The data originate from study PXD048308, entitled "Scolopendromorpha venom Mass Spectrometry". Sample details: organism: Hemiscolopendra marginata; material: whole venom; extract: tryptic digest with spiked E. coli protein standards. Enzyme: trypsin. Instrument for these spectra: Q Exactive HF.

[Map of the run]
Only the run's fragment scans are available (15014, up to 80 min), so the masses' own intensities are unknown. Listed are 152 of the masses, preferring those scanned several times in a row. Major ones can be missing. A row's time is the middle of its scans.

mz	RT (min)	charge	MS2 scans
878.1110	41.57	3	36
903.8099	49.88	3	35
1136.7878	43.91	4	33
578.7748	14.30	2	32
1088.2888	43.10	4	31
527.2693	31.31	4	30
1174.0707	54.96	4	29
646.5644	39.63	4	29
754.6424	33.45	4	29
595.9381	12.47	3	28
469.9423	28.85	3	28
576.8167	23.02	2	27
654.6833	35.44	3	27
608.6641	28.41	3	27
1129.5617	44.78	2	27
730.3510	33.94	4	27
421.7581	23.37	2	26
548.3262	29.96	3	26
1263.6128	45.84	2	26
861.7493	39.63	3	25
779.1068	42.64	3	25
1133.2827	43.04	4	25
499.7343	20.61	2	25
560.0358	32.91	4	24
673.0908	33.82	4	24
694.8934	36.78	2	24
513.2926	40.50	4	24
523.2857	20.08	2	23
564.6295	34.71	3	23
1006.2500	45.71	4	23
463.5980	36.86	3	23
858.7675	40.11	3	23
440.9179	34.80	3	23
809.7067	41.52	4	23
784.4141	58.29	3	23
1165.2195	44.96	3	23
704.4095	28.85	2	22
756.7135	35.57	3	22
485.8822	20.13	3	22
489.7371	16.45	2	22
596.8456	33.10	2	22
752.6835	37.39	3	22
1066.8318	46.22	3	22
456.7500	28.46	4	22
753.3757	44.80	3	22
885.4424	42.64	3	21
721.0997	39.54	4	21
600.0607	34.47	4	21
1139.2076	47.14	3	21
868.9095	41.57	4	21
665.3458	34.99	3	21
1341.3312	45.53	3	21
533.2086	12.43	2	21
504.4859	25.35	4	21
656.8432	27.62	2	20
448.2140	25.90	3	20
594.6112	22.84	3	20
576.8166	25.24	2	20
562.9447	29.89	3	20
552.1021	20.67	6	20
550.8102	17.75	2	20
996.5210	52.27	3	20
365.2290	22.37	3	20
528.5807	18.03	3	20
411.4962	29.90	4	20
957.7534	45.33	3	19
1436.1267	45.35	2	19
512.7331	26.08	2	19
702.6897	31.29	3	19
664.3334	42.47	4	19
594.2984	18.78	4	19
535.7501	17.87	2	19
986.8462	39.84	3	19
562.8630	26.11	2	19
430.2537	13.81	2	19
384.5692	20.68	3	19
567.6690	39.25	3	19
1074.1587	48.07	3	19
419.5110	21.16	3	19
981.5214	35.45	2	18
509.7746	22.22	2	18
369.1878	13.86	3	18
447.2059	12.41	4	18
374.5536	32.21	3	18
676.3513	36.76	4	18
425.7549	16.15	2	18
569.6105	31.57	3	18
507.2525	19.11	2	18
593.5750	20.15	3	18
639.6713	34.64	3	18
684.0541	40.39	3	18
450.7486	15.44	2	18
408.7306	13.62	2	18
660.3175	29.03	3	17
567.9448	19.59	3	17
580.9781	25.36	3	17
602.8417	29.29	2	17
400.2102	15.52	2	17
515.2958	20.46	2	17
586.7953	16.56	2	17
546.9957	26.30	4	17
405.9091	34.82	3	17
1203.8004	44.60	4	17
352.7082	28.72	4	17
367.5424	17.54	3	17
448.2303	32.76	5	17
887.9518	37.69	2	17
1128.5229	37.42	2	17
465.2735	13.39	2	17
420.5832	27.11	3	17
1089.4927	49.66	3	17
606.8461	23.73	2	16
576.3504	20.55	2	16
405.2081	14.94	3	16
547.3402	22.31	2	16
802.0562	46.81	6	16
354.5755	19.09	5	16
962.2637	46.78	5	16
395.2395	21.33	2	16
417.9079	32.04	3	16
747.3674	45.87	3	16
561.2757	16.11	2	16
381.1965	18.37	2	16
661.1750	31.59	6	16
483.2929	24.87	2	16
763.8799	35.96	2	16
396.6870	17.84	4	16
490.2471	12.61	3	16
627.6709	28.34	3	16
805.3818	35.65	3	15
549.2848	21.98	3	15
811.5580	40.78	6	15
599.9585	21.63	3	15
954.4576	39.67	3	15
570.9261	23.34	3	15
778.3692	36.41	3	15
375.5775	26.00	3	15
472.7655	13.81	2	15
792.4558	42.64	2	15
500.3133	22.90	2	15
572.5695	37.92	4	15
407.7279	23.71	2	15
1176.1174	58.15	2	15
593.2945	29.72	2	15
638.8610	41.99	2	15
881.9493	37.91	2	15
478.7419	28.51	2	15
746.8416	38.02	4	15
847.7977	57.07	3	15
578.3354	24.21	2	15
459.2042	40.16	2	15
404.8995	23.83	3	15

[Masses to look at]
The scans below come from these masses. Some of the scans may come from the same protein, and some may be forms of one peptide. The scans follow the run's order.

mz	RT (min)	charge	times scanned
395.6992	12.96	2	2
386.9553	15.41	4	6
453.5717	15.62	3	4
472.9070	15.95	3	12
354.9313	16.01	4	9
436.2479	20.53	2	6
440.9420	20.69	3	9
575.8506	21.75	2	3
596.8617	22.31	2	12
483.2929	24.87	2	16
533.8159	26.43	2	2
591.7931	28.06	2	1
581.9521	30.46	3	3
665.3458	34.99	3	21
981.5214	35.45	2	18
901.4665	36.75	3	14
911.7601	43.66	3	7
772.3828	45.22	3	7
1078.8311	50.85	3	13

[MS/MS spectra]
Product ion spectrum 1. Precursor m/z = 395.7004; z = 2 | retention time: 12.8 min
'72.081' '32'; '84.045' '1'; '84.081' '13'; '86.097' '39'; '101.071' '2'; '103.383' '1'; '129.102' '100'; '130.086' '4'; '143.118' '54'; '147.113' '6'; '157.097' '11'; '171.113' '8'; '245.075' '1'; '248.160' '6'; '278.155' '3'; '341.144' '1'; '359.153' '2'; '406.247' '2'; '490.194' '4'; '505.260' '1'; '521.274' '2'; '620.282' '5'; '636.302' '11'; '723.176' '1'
Suggested sequence: GLDEQTK (prob. 95%)
Annotated peaks: 84.05 [Imm-E-H2O] | 84.08 [Imm-K-NH3] | 86.10 [Imm-L/I] | 101.07 [Imm-Q] | 129.10 [y1-H2O] | 130.09 [y1-NH3] | 143.12 [a2] | 147.11 [y1] | 171.11 [b2] | 248.16 [y2] | 341.14 [EQT-H2O internal] | 359.15 [EQT internal] | 505.26 [y4] | 620.28 [y5]

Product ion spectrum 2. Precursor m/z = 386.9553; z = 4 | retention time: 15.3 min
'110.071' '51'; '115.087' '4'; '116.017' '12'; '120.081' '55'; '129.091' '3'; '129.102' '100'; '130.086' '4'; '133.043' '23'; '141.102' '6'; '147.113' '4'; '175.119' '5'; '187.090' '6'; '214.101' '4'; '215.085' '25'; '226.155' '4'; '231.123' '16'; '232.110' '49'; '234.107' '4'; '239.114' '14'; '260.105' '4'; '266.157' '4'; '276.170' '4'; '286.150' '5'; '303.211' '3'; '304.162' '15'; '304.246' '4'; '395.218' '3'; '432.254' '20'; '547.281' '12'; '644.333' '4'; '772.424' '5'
Suggested sequence: C[Carbamidomethyl]VFKHTPKDERK (prob. 99%)
Annotated peaks: 110.07 [Imm-H] | 120.08 [Imm-F] | 129.10 [y1-H2O] | 130.09 [y1-NH3] | 133.04 [a1] | 147.11 [y1] | 226.16 [PK internal] | 232.11 [a2] | 239.11 [HT internal] | 260.11 [b2] | 266.16 [KH internal] | 276.17 [FK internal] | 286.15 [ER internal] | 303.21 [y2] | 432.25 [y3] | 547.28 [y4] | 772.42 [y6]

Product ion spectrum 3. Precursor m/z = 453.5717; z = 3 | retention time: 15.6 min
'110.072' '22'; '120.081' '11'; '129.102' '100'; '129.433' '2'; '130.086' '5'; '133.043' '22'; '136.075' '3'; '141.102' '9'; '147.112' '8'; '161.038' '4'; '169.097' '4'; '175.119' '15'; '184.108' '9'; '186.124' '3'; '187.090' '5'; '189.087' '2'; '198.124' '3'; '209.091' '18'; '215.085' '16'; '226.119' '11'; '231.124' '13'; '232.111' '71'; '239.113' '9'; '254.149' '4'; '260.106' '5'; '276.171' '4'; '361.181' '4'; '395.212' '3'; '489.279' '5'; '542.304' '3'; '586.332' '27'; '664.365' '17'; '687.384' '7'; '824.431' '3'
Suggested sequence: C[Carbamidomethyl]VFKHTPKGER (prob. 99%)
Annotated peaks: 110.07 [Imm-H] | 120.08 [Imm-F] | 133.04 [a1] | 175.12 [y1] | 186.12 [KG internal] | 232.11 [a2] | 239.11 [HT internal] | 260.11 [b2] | 276.17 [FK internal] | 361.18 [y3] | 489.28 [y4] | 586.33 [y5] | 687.38 [y6] | 824.43 [y7]

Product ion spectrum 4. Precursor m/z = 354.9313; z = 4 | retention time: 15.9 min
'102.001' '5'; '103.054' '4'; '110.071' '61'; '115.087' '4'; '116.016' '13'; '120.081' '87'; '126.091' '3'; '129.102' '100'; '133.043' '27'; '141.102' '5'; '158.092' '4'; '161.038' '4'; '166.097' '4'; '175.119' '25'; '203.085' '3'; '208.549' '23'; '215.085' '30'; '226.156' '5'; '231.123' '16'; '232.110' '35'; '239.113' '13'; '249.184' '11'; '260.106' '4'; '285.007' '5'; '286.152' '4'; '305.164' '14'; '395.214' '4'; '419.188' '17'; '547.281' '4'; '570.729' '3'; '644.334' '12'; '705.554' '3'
Relative to scan 2, this peptide measures about 128.10 Da lighter. Recurring here: scan 2's b2. Shifted by that mass: that scan's y2 to 175.12 (y1 here), y4 to 419.19 (y3 here), y6 to 644.33 (y5 here).
Suggested sequence: C[Carbamidomethyl]VFKHTPKDER (prob. 99%)
Annotated peaks: 110.07 [Imm-H] | 120.08 [Imm-F] | 133.04 [a1] | 158.09 [y1-NH3] | 175.12 [y1] | 226.16 [PK internal] | 232.11 [a2] | 239.11 [HT internal] | 260.11 [b2] | 286.15 [y2-H2O] | 419.19 [y3] | 547.28 [y4] | 644.33 [y5]

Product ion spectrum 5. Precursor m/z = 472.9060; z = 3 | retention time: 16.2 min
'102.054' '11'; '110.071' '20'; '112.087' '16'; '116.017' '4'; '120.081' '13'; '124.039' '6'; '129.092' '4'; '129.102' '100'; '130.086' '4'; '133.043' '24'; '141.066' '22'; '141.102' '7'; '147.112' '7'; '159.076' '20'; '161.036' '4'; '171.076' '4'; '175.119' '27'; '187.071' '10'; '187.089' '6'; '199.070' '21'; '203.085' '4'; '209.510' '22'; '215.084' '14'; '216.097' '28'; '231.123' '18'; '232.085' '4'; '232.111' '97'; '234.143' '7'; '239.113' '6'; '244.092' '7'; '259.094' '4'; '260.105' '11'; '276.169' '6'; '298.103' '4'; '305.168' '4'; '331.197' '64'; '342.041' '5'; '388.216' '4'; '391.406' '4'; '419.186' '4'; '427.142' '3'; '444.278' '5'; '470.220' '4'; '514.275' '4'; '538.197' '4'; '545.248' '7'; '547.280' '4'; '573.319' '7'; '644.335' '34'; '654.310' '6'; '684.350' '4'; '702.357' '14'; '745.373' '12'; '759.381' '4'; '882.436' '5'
Same neutral mass as scan 4, at another charge and at about the same time. The peaks in common include that scan's b2, y1, y3, y4 and y5.
Suggested sequence: C[Carbamidomethyl]VFKHTPKDER (prob. 99%)
Annotated peaks: 102.05 [Imm-E] | 110.07 [Imm-H] | 112.09 [Imm-R-NH3] | 120.08 [Imm-F] | 133.04 [a1] | 175.12 [y1] | 232.11 [a2] | 260.11 [b2] | 419.19 [y3] | 470.22 [PKDE internal] | 514.28 [FKHT internal] | 547.28 [y4] | 644.34 [y5] | 654.31 [b5-H2O] | 745.37 [y6] | 882.44 [y7]

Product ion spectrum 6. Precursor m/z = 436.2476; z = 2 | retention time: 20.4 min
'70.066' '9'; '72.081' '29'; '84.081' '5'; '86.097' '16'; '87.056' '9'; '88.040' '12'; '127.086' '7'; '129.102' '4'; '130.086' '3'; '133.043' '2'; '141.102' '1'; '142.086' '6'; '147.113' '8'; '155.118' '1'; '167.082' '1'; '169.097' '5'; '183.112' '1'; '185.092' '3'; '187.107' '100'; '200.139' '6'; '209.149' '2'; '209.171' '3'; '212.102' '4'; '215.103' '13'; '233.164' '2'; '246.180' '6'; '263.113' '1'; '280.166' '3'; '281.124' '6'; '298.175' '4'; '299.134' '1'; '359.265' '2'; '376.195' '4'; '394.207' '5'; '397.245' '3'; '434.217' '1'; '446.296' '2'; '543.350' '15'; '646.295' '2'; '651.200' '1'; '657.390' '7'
Suggested sequence: DVNPSIVK (prob. 99%)
Annotated peaks: 70.07 [Imm-P] | 72.08 [Imm-V] | 84.08 [Imm-K-NH3] | 86.10 [Imm-L/I] | 87.06 [Imm-N] | 88.04 [a1] | 129.10 [y1-H2O] | 130.09 [y1-NH3] | 147.11 [y1] | 167.08 [PS-H2O internal] | 185.09 [PS internal] | 187.11 [a2] | 212.10 [NP internal] | 215.10 [b2] | 246.18 [y2] | 280.17 [PSI-H2O internal] | 281.12 [NPS-H2O internal] | 298.18 [PSI internal] | 299.13 [NPS internal] | 359.27 [y3] | 397.25 [PSIV internal] | 446.30 [y4] | 543.35 [y5] | 657.39 [y6]

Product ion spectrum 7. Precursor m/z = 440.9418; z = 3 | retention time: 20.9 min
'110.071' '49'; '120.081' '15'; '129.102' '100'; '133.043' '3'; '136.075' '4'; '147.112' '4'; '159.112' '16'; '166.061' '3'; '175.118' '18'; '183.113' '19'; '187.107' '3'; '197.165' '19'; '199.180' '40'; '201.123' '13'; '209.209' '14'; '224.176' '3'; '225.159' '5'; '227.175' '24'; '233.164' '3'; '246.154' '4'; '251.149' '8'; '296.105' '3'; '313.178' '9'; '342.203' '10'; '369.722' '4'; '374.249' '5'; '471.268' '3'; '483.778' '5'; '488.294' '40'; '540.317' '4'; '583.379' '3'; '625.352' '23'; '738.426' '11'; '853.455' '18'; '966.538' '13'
Suggested sequence: KLILDLHNKAR (prob. 99%)
Annotated peaks: 110.07 [Imm-H] | 175.12 [y1] | 199.18 [LI-CO internal] | 224.18 [b2-H2O] | 225.16 [b2-NH3] | 227.18 [LI internal] | 246.15 [y2] | 251.15 [LH internal] | 313.18 [y5 2+] | 342.20 [ILD internal] | 369.72 [y6 2+] | 374.25 [y3] | 471.27 [y4-NH3] | 483.78 [y8 2+] | 488.29 [y4] | 540.32 [y9 2+] | 583.38 [b5] | 625.35 [y5] | 738.43 [y6] | 853.46 [y7] | 966.54 [y8]

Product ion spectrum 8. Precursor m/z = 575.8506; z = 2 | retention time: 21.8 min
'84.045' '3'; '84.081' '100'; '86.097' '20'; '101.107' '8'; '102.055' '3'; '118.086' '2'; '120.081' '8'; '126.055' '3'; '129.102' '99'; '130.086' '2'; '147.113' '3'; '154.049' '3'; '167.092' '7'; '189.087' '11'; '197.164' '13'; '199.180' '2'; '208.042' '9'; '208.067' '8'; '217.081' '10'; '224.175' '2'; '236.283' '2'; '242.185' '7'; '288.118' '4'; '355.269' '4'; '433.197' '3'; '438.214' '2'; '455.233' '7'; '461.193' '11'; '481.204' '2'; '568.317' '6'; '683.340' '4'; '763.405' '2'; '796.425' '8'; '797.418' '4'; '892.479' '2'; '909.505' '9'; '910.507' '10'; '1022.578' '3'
Relative to scan 7, the neutral mass is about 170.12 Da lighter. Shifted by that mass: that scan's y5 to 455.23 (y3 here), y6 to 568.32 (y4 here), y7 to 683.34 (y5 here), y8 to 796.43 (y6 here).
Suggested sequence: KLILDLH[Carbamidomethyl]NK (prob. 75%) or something unlisted (prob. 25%)
Annotated peaks: 84.08 [Imm-K-NH3] | 86.10 [Imm-L/I] | 101.11 [a1] | 129.10 [y1-H2O] | 130.09 [y1-NH3] | 147.11 [y1] | 224.18 [b2-H2O] | 242.19 [b2] | 355.27 [b3] | 455.23 [y3] | 568.32 [y4] | 683.34 [y5] | 796.43 [y6] | 892.48 [y7-NH3] | 909.51 [y7] | 910.51 [y7 iso1]

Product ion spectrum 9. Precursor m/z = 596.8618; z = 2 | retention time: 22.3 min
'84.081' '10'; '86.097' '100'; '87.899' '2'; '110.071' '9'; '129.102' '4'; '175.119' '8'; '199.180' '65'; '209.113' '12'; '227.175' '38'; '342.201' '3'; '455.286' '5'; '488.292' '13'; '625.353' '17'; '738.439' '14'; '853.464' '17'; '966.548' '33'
Compared with scan 7, this peptide measures about 128.09 Da lighter. Shared peaks include scan 7's y1, y4, y5, y6, y7 and y8. Shifted by that mass: that scan's b5 to 455.29 (b4 here).
Suggested sequence: LILDLHNKAR (prob. 99%)
Annotated peaks: 84.08 [Imm-K-NH3] | 86.10 [Imm-L/I] | 110.07 [Imm-H] | 175.12 [y1] | 199.18 [a2] | 227.18 [b2] | 342.20 [ILD internal] | 455.29 [b4] | 488.29 [y4] | 625.35 [y5] | 738.44 [y6] | 853.46 [y7] | 966.55 [y8]

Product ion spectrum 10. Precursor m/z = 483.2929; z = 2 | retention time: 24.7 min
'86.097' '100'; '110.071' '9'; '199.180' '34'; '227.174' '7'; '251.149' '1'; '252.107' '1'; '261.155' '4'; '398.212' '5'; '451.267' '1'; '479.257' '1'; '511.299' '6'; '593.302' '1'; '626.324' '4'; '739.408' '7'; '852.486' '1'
Compared with scan 9, this peptide measures about 227.14 Da lighter. Shared peaks include scan 9's b2. Moved by the same mass: that scan's y4 to 261.16 (y2 here), y5 to 398.21 (y3 here), y6 to 511.30 (y4 here), y7 to 626.32 (y5 here), y8 to 739.41 (y6 here).
Suggested sequence: LILDLHNK (prob. 99%)
Annotated peaks: 86.10 [Imm-L/I] | 110.07 [Imm-H] | 199.18 [a2] | 227.17 [b2] | 251.15 [LH internal] | 252.11 [HN internal] | 261.16 [y2] | 398.21 [y3] | 479.26 [LDLH internal] | 511.30 [y4] | 626.32 [y5] | 739.41 [y6] | 852.49 [y7]

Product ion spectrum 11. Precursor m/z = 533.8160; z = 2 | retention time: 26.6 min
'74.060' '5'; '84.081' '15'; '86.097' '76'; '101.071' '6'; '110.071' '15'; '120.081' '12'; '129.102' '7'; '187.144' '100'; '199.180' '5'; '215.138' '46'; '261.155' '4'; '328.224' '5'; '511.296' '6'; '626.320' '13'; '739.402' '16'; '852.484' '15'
Relative to scan 10, this peptide measures about 101.05 Da heavier. Shared peaks include that scan's y2, y4, y5, y6 and y7. Shifted by that mass: scan 10's b2 to 328.22 (b3 here).
Suggested sequence: TLILDLHNK (prob. 99%)
Annotated peaks: 74.06 [a1] | 84.08 [Imm-K-NH3] | 86.10 [Imm-L/I] | 110.07 [Imm-H] | 129.10 [y1-H2O] | 187.14 [a2] | 215.14 [b2] | 261.16 [y2] | 328.22 [b3] | 511.30 [y4] | 626.32 [y5] | 739.40 [y6] | 852.48 [y7]

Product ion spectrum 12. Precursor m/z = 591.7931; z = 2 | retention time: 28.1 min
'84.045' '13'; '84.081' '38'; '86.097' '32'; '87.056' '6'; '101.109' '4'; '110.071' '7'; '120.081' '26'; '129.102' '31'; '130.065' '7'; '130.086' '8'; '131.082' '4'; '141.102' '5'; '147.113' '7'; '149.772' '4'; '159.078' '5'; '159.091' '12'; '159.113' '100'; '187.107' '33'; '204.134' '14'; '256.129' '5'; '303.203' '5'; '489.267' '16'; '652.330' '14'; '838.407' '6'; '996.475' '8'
Suggested sequence: SVSAWYGE[Carbamidomethyl]VK (prob. 55%) or something unlisted (prob. 45%)
Annotated peaks: 84.08 [Imm-K-NH3] | 101.11 [Imm-K] | 129.10 [y1-H2O] | 130.09 [y1-NH3] | 131.08 [SA-CO internal] | 147.11 [y1] | 159.08 [SA internal] | 159.09 [Imm-W] | 159.11 [a2] | 187.11 [b2] | 256.13 [b3-H2O] | 489.27 [y4] | 652.33 [y5] | 838.41 [y6] | 996.48 [y8]

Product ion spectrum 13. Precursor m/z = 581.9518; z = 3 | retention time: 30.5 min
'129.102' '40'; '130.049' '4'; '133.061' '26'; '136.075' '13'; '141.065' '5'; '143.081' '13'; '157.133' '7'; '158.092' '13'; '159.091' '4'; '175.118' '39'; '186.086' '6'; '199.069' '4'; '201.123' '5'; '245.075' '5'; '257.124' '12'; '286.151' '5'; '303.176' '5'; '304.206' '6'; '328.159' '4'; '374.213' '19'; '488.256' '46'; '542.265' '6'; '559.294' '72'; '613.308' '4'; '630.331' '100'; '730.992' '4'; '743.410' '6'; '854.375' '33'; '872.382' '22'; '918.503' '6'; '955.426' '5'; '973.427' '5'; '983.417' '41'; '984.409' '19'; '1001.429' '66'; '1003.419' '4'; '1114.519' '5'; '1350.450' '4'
Suggested sequence: [Carbamidomethyl]-ELRWDDEIAANAQR (prob. 55%) or ELRWDD[Carbamidomethyl]EIAANAQR (prob. 5%) or ELRWD[Carbamidomethyl]DEIAANAQR (prob. 5%) or E[Carbamidomethyl]LRWDDEIAANAQR (prob. 5%) or something unlisted (prob. 30%)
Annotated peaks under the best match: 143.08 [AA internal] | 158.09 [y1-NH3] | 159.09 [Imm-W] | 175.12 [y1] | 186.09 [AN internal] | 245.08 [DE internal] | 257.12 [AAN internal] | 286.15 [y2-NH3] | 303.18 [y2] | 328.16 [AANA internal] | 374.21 [y3] | 488.26 [y4] | 542.27 [y5-NH3] | 559.29 [y5] | 613.31 [y6-NH3] | 630.33 [y6] | 743.41 [y7] | 854.38 [b6-H2O] | 872.38 [b6] | 983.42 [b7-H2O] | 984.41 [b7-NH3] | 1001.43 [b7] | 1114.52 [b8]

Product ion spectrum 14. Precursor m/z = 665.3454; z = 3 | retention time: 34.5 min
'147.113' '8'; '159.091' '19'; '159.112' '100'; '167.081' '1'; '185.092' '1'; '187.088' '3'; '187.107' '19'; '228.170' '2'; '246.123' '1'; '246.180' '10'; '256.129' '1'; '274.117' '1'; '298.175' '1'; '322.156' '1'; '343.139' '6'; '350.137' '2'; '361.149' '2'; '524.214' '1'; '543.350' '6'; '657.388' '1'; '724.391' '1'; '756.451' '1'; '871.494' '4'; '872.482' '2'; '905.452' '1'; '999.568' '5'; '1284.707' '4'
Compared with scan 6, the neutral mass is about 1122.53 Da heavier. Recurring here: that scan's y1, y2, y5 and y6.
Suggested sequence: SVSSWYGEVKDVNPSIVK (prob. 99%)
Annotated peaks: 147.11 [y1] | 159.09 [Imm-W] | 159.11 [a2] | 167.08 [PS-H2O internal] | 185.09 [PS internal] | 187.11 [b2] | 228.17 [y2-H2O] | 246.12 [SW-CO internal] | 246.18 [y2] | 256.13 [b3-H2O] | 274.12 [SW internal] | 298.18 [PSI internal] | 343.14 [SSW-H2O internal] | 361.15 [SSW internal] | 524.21 [SSWY internal] | 543.35 [y5] | 657.39 [y6] | 724.39 [y13 2+] | 756.45 [y7] | 871.49 [y8] | 999.57 [y9] | 1284.71 [y12]

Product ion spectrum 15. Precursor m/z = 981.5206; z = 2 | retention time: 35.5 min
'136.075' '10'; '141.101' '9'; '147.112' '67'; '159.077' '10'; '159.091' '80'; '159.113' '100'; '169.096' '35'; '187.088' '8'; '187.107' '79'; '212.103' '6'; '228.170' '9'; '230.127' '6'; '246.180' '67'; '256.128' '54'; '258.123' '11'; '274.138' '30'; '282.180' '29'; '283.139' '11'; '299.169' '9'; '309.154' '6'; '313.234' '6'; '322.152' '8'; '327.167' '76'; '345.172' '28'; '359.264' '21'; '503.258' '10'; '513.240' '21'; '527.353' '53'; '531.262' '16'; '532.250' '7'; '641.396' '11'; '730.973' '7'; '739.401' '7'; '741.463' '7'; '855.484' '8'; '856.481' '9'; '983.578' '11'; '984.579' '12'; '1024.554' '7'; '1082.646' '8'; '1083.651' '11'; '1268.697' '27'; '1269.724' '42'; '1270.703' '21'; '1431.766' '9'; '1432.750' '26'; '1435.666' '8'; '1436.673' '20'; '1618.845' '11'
Suggested sequence: SVSAWYGEVKDVNPAIVK (prob. 99%)
Annotated peaks: 136.08 [Imm-Y] | 147.11 [y1] | 159.08 [SA internal] | 159.09 [Imm-W] | 159.11 [a2] | 169.10 [b2-H2O] | 187.11 [b2] | 212.10 [NP internal] | 228.17 [y2-H2O] | 230.13 [AW-CO internal] | 246.18 [y2] | 256.13 [b3-H2O] | 258.12 [AW internal] | 274.14 [b3] | 282.18 [PAI internal] | 283.14 [NPA internal] | 327.17 [b4-H2O] | 345.17 [b4] | 359.26 [y3] | 503.26 [a5] | 513.24 [b5-H2O] | 527.35 [y5] | 531.26 [b5] | 641.40 [y6] | 855.48 [y8] | 856.48 [y8 iso1] | 983.58 [y9] | 984.58 [y9 iso1] | 1082.65 [y10] | 1268.70 [y12] | 1431.77 [y13] | 1435.67 [b13]

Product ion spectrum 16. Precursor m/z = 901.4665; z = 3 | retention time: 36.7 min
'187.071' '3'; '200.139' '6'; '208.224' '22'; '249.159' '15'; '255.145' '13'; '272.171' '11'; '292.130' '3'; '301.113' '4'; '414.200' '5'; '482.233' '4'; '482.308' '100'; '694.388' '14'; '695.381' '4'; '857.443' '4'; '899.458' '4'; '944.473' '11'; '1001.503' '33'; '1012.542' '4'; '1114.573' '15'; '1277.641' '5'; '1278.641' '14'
Suggested sequence: KTSKYQYLGENIYIGSYPDPIPR (prob. 90%)
Annotated peaks: 187.07 [GE internal] | 255.15 [y2-NH3] | 272.17 [y2] | 292.13 [YQ internal] | 301.11 [GEN internal] | 414.20 [LGEN internal] | 482.31 [y4] | 694.39 [y6] | 857.44 [y7] | 899.46 [b7] | 944.47 [y8] | 1001.50 [y9] | 1012.54 [b8] | 1114.57 [y10] | 1277.64 [y11] | 1278.64 [y22-H2O 2+]

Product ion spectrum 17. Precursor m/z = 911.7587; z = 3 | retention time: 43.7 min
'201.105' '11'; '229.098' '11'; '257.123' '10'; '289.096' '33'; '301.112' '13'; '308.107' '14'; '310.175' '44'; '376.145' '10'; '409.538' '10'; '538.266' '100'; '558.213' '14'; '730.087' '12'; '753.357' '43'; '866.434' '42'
Suggested sequence: ADDGQALVFC[Carbamidomethyl]QYGTGGNILSQPMYK (prob. 60%) or something unlisted (prob. 40%)
Annotated peaks: 201.11 [PM-CO internal] | 229.10 [PM internal] | 257.12 [GQA internal] | 289.10 [C[Carbamidomethyl]Q internal] | 301.11 [DGQ internal] | 308.11 [FC[Carbamidomethyl] internal] | 310.18 [y2] | 538.27 [y4] | 558.21 [b6] | 753.36 [y6] | 866.43 [y7]

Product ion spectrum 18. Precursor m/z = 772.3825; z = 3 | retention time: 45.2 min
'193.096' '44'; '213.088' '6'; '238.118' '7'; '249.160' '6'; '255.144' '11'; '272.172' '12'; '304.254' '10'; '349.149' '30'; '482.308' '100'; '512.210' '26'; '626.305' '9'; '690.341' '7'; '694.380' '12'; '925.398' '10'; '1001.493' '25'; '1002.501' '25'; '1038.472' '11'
Suggested sequence: [Carbamidomethyl]-YQYLGENIYIGSYPDPIPR (prob. 40%) or something unlisted (prob. 60%)
Annotated peaks: 193.10 [a1] | 255.14 [y2-NH3] | 272.17 [y2] | 349.15 [b2] | 482.31 [y4] | 512.21 [b3] | 694.38 [y6] | 925.40 [b7] | 1001.49 [y9] | 1002.50 [y9 iso1] | 1038.47 [b8]

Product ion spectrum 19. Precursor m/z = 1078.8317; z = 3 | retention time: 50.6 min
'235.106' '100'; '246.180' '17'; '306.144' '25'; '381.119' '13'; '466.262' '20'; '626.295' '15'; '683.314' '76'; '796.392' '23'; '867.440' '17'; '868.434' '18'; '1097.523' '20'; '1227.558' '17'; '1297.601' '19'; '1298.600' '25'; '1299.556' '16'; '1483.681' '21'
Suggested sequence: SFASSGGPMIGHYTQMVWAETEALGC[Carbamidomethyl]GYVK (prob. 90%)
Annotated peaks: 235.11 [b2] | 246.18 [y2] | 306.14 [b3] | 381.12 [C[Carbamidomethyl]GY internal] | 466.26 [y4] | 626.30 [y5] | 683.31 [y6] | 796.39 [y7] | 867.44 [y8] | 1097.52 [y10] | 1297.60 [y12] | 1298.60 [y12 iso1] | 1483.68 [y13]

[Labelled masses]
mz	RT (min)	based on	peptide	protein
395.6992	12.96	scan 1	GLDEQTK	Cysteine-rich venom protein (A0A646QI21)
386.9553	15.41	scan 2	C[Carbamidomethyl]VFKHTPKDERK	Cysteine-rich venom protein (A0A646QI21)
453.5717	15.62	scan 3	C[Carbamidomethyl]VFKHTPKGER	a variant or close relative of Cysteine-rich venom protein (A0A646QI21)
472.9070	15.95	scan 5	C[Carbamidomethyl]VFKHTPKDER	Cysteine-rich venom protein (A0A646QI21)
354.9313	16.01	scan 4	C[Carbamidomethyl]VFKHTPKDER	Cysteine-rich venom protein (A0A646QI21)
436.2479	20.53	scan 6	DVNPSIVK	Cysteine-rich venom protein (A0A646QI21)
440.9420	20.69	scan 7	KLILDLHNKAR	Cysteine-rich venom protein (A0A646QI21)
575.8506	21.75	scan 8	KLILDLH[Carbamidomethyl]NK (uncertain)	Cysteine-rich venom protein (A0A646QI21), if the peptide is right
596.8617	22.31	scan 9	LILDLHNKAR	Cysteine-rich venom protein (A0A646QI21)
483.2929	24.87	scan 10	LILDLHNK	Cysteine-rich venom protein (A0A646QI21)
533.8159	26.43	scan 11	TLILDLHNK	a variant or close relative of Cysteine-rich venom protein (A0A646QI21)
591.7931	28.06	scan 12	SVSAWYGE[Carbamidomethyl]VK (uncertain)	a variant or close relative of Cysteine-rich venom protein (A0A646QI21), if the peptide is right
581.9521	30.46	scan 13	[Carbamidomethyl]-ELRWDDEIAANAQR (uncertain)	Cysteine-rich venom protein (A0A646QI21), if the peptide is right
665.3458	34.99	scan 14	SVSSWYGEVKDVNPSIVK	Cysteine-rich venom protein (A0A646QI21)
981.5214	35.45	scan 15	SVSAWYGEVKDVNPAIVK	a variant or close relative of Cysteine-rich venom protein (A0A646QI21)
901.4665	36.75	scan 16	KTSKYQYLGENIYIGSYPDPIPR	Cysteine-rich venom protein (A0A646QI21)
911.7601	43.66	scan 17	ADDGQALVFC[Carbamidomethyl]QYGTGGNILSQPMYK (uncertain)	Cysteine-rich venom protein (A0A646QI21), if the peptide is right
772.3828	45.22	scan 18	[Carbamidomethyl]-YQYLGENIYIGSYPDPIPR (only a guess)	Cysteine-rich venom protein (A0A646QI21), if the peptide is right
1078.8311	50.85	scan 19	SFASSGGPMIGHYTQMVWAETEALGC[Carbamidomethyl]GYVK	a variant or close relative of Cysteine-rich venom protein (A0A646QI21)

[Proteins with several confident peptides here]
- Scans 1, 2, 3, 4, 5, 6, 7, 9, 10, 11, 14, 15, 16 and 19: 13 peptides of Cysteine-rich venom protein (A0A646QI21, Hemiscolopendra marginata) or of its close relatives. Scans 8, 12, 13, 17 and 18 may belong here too.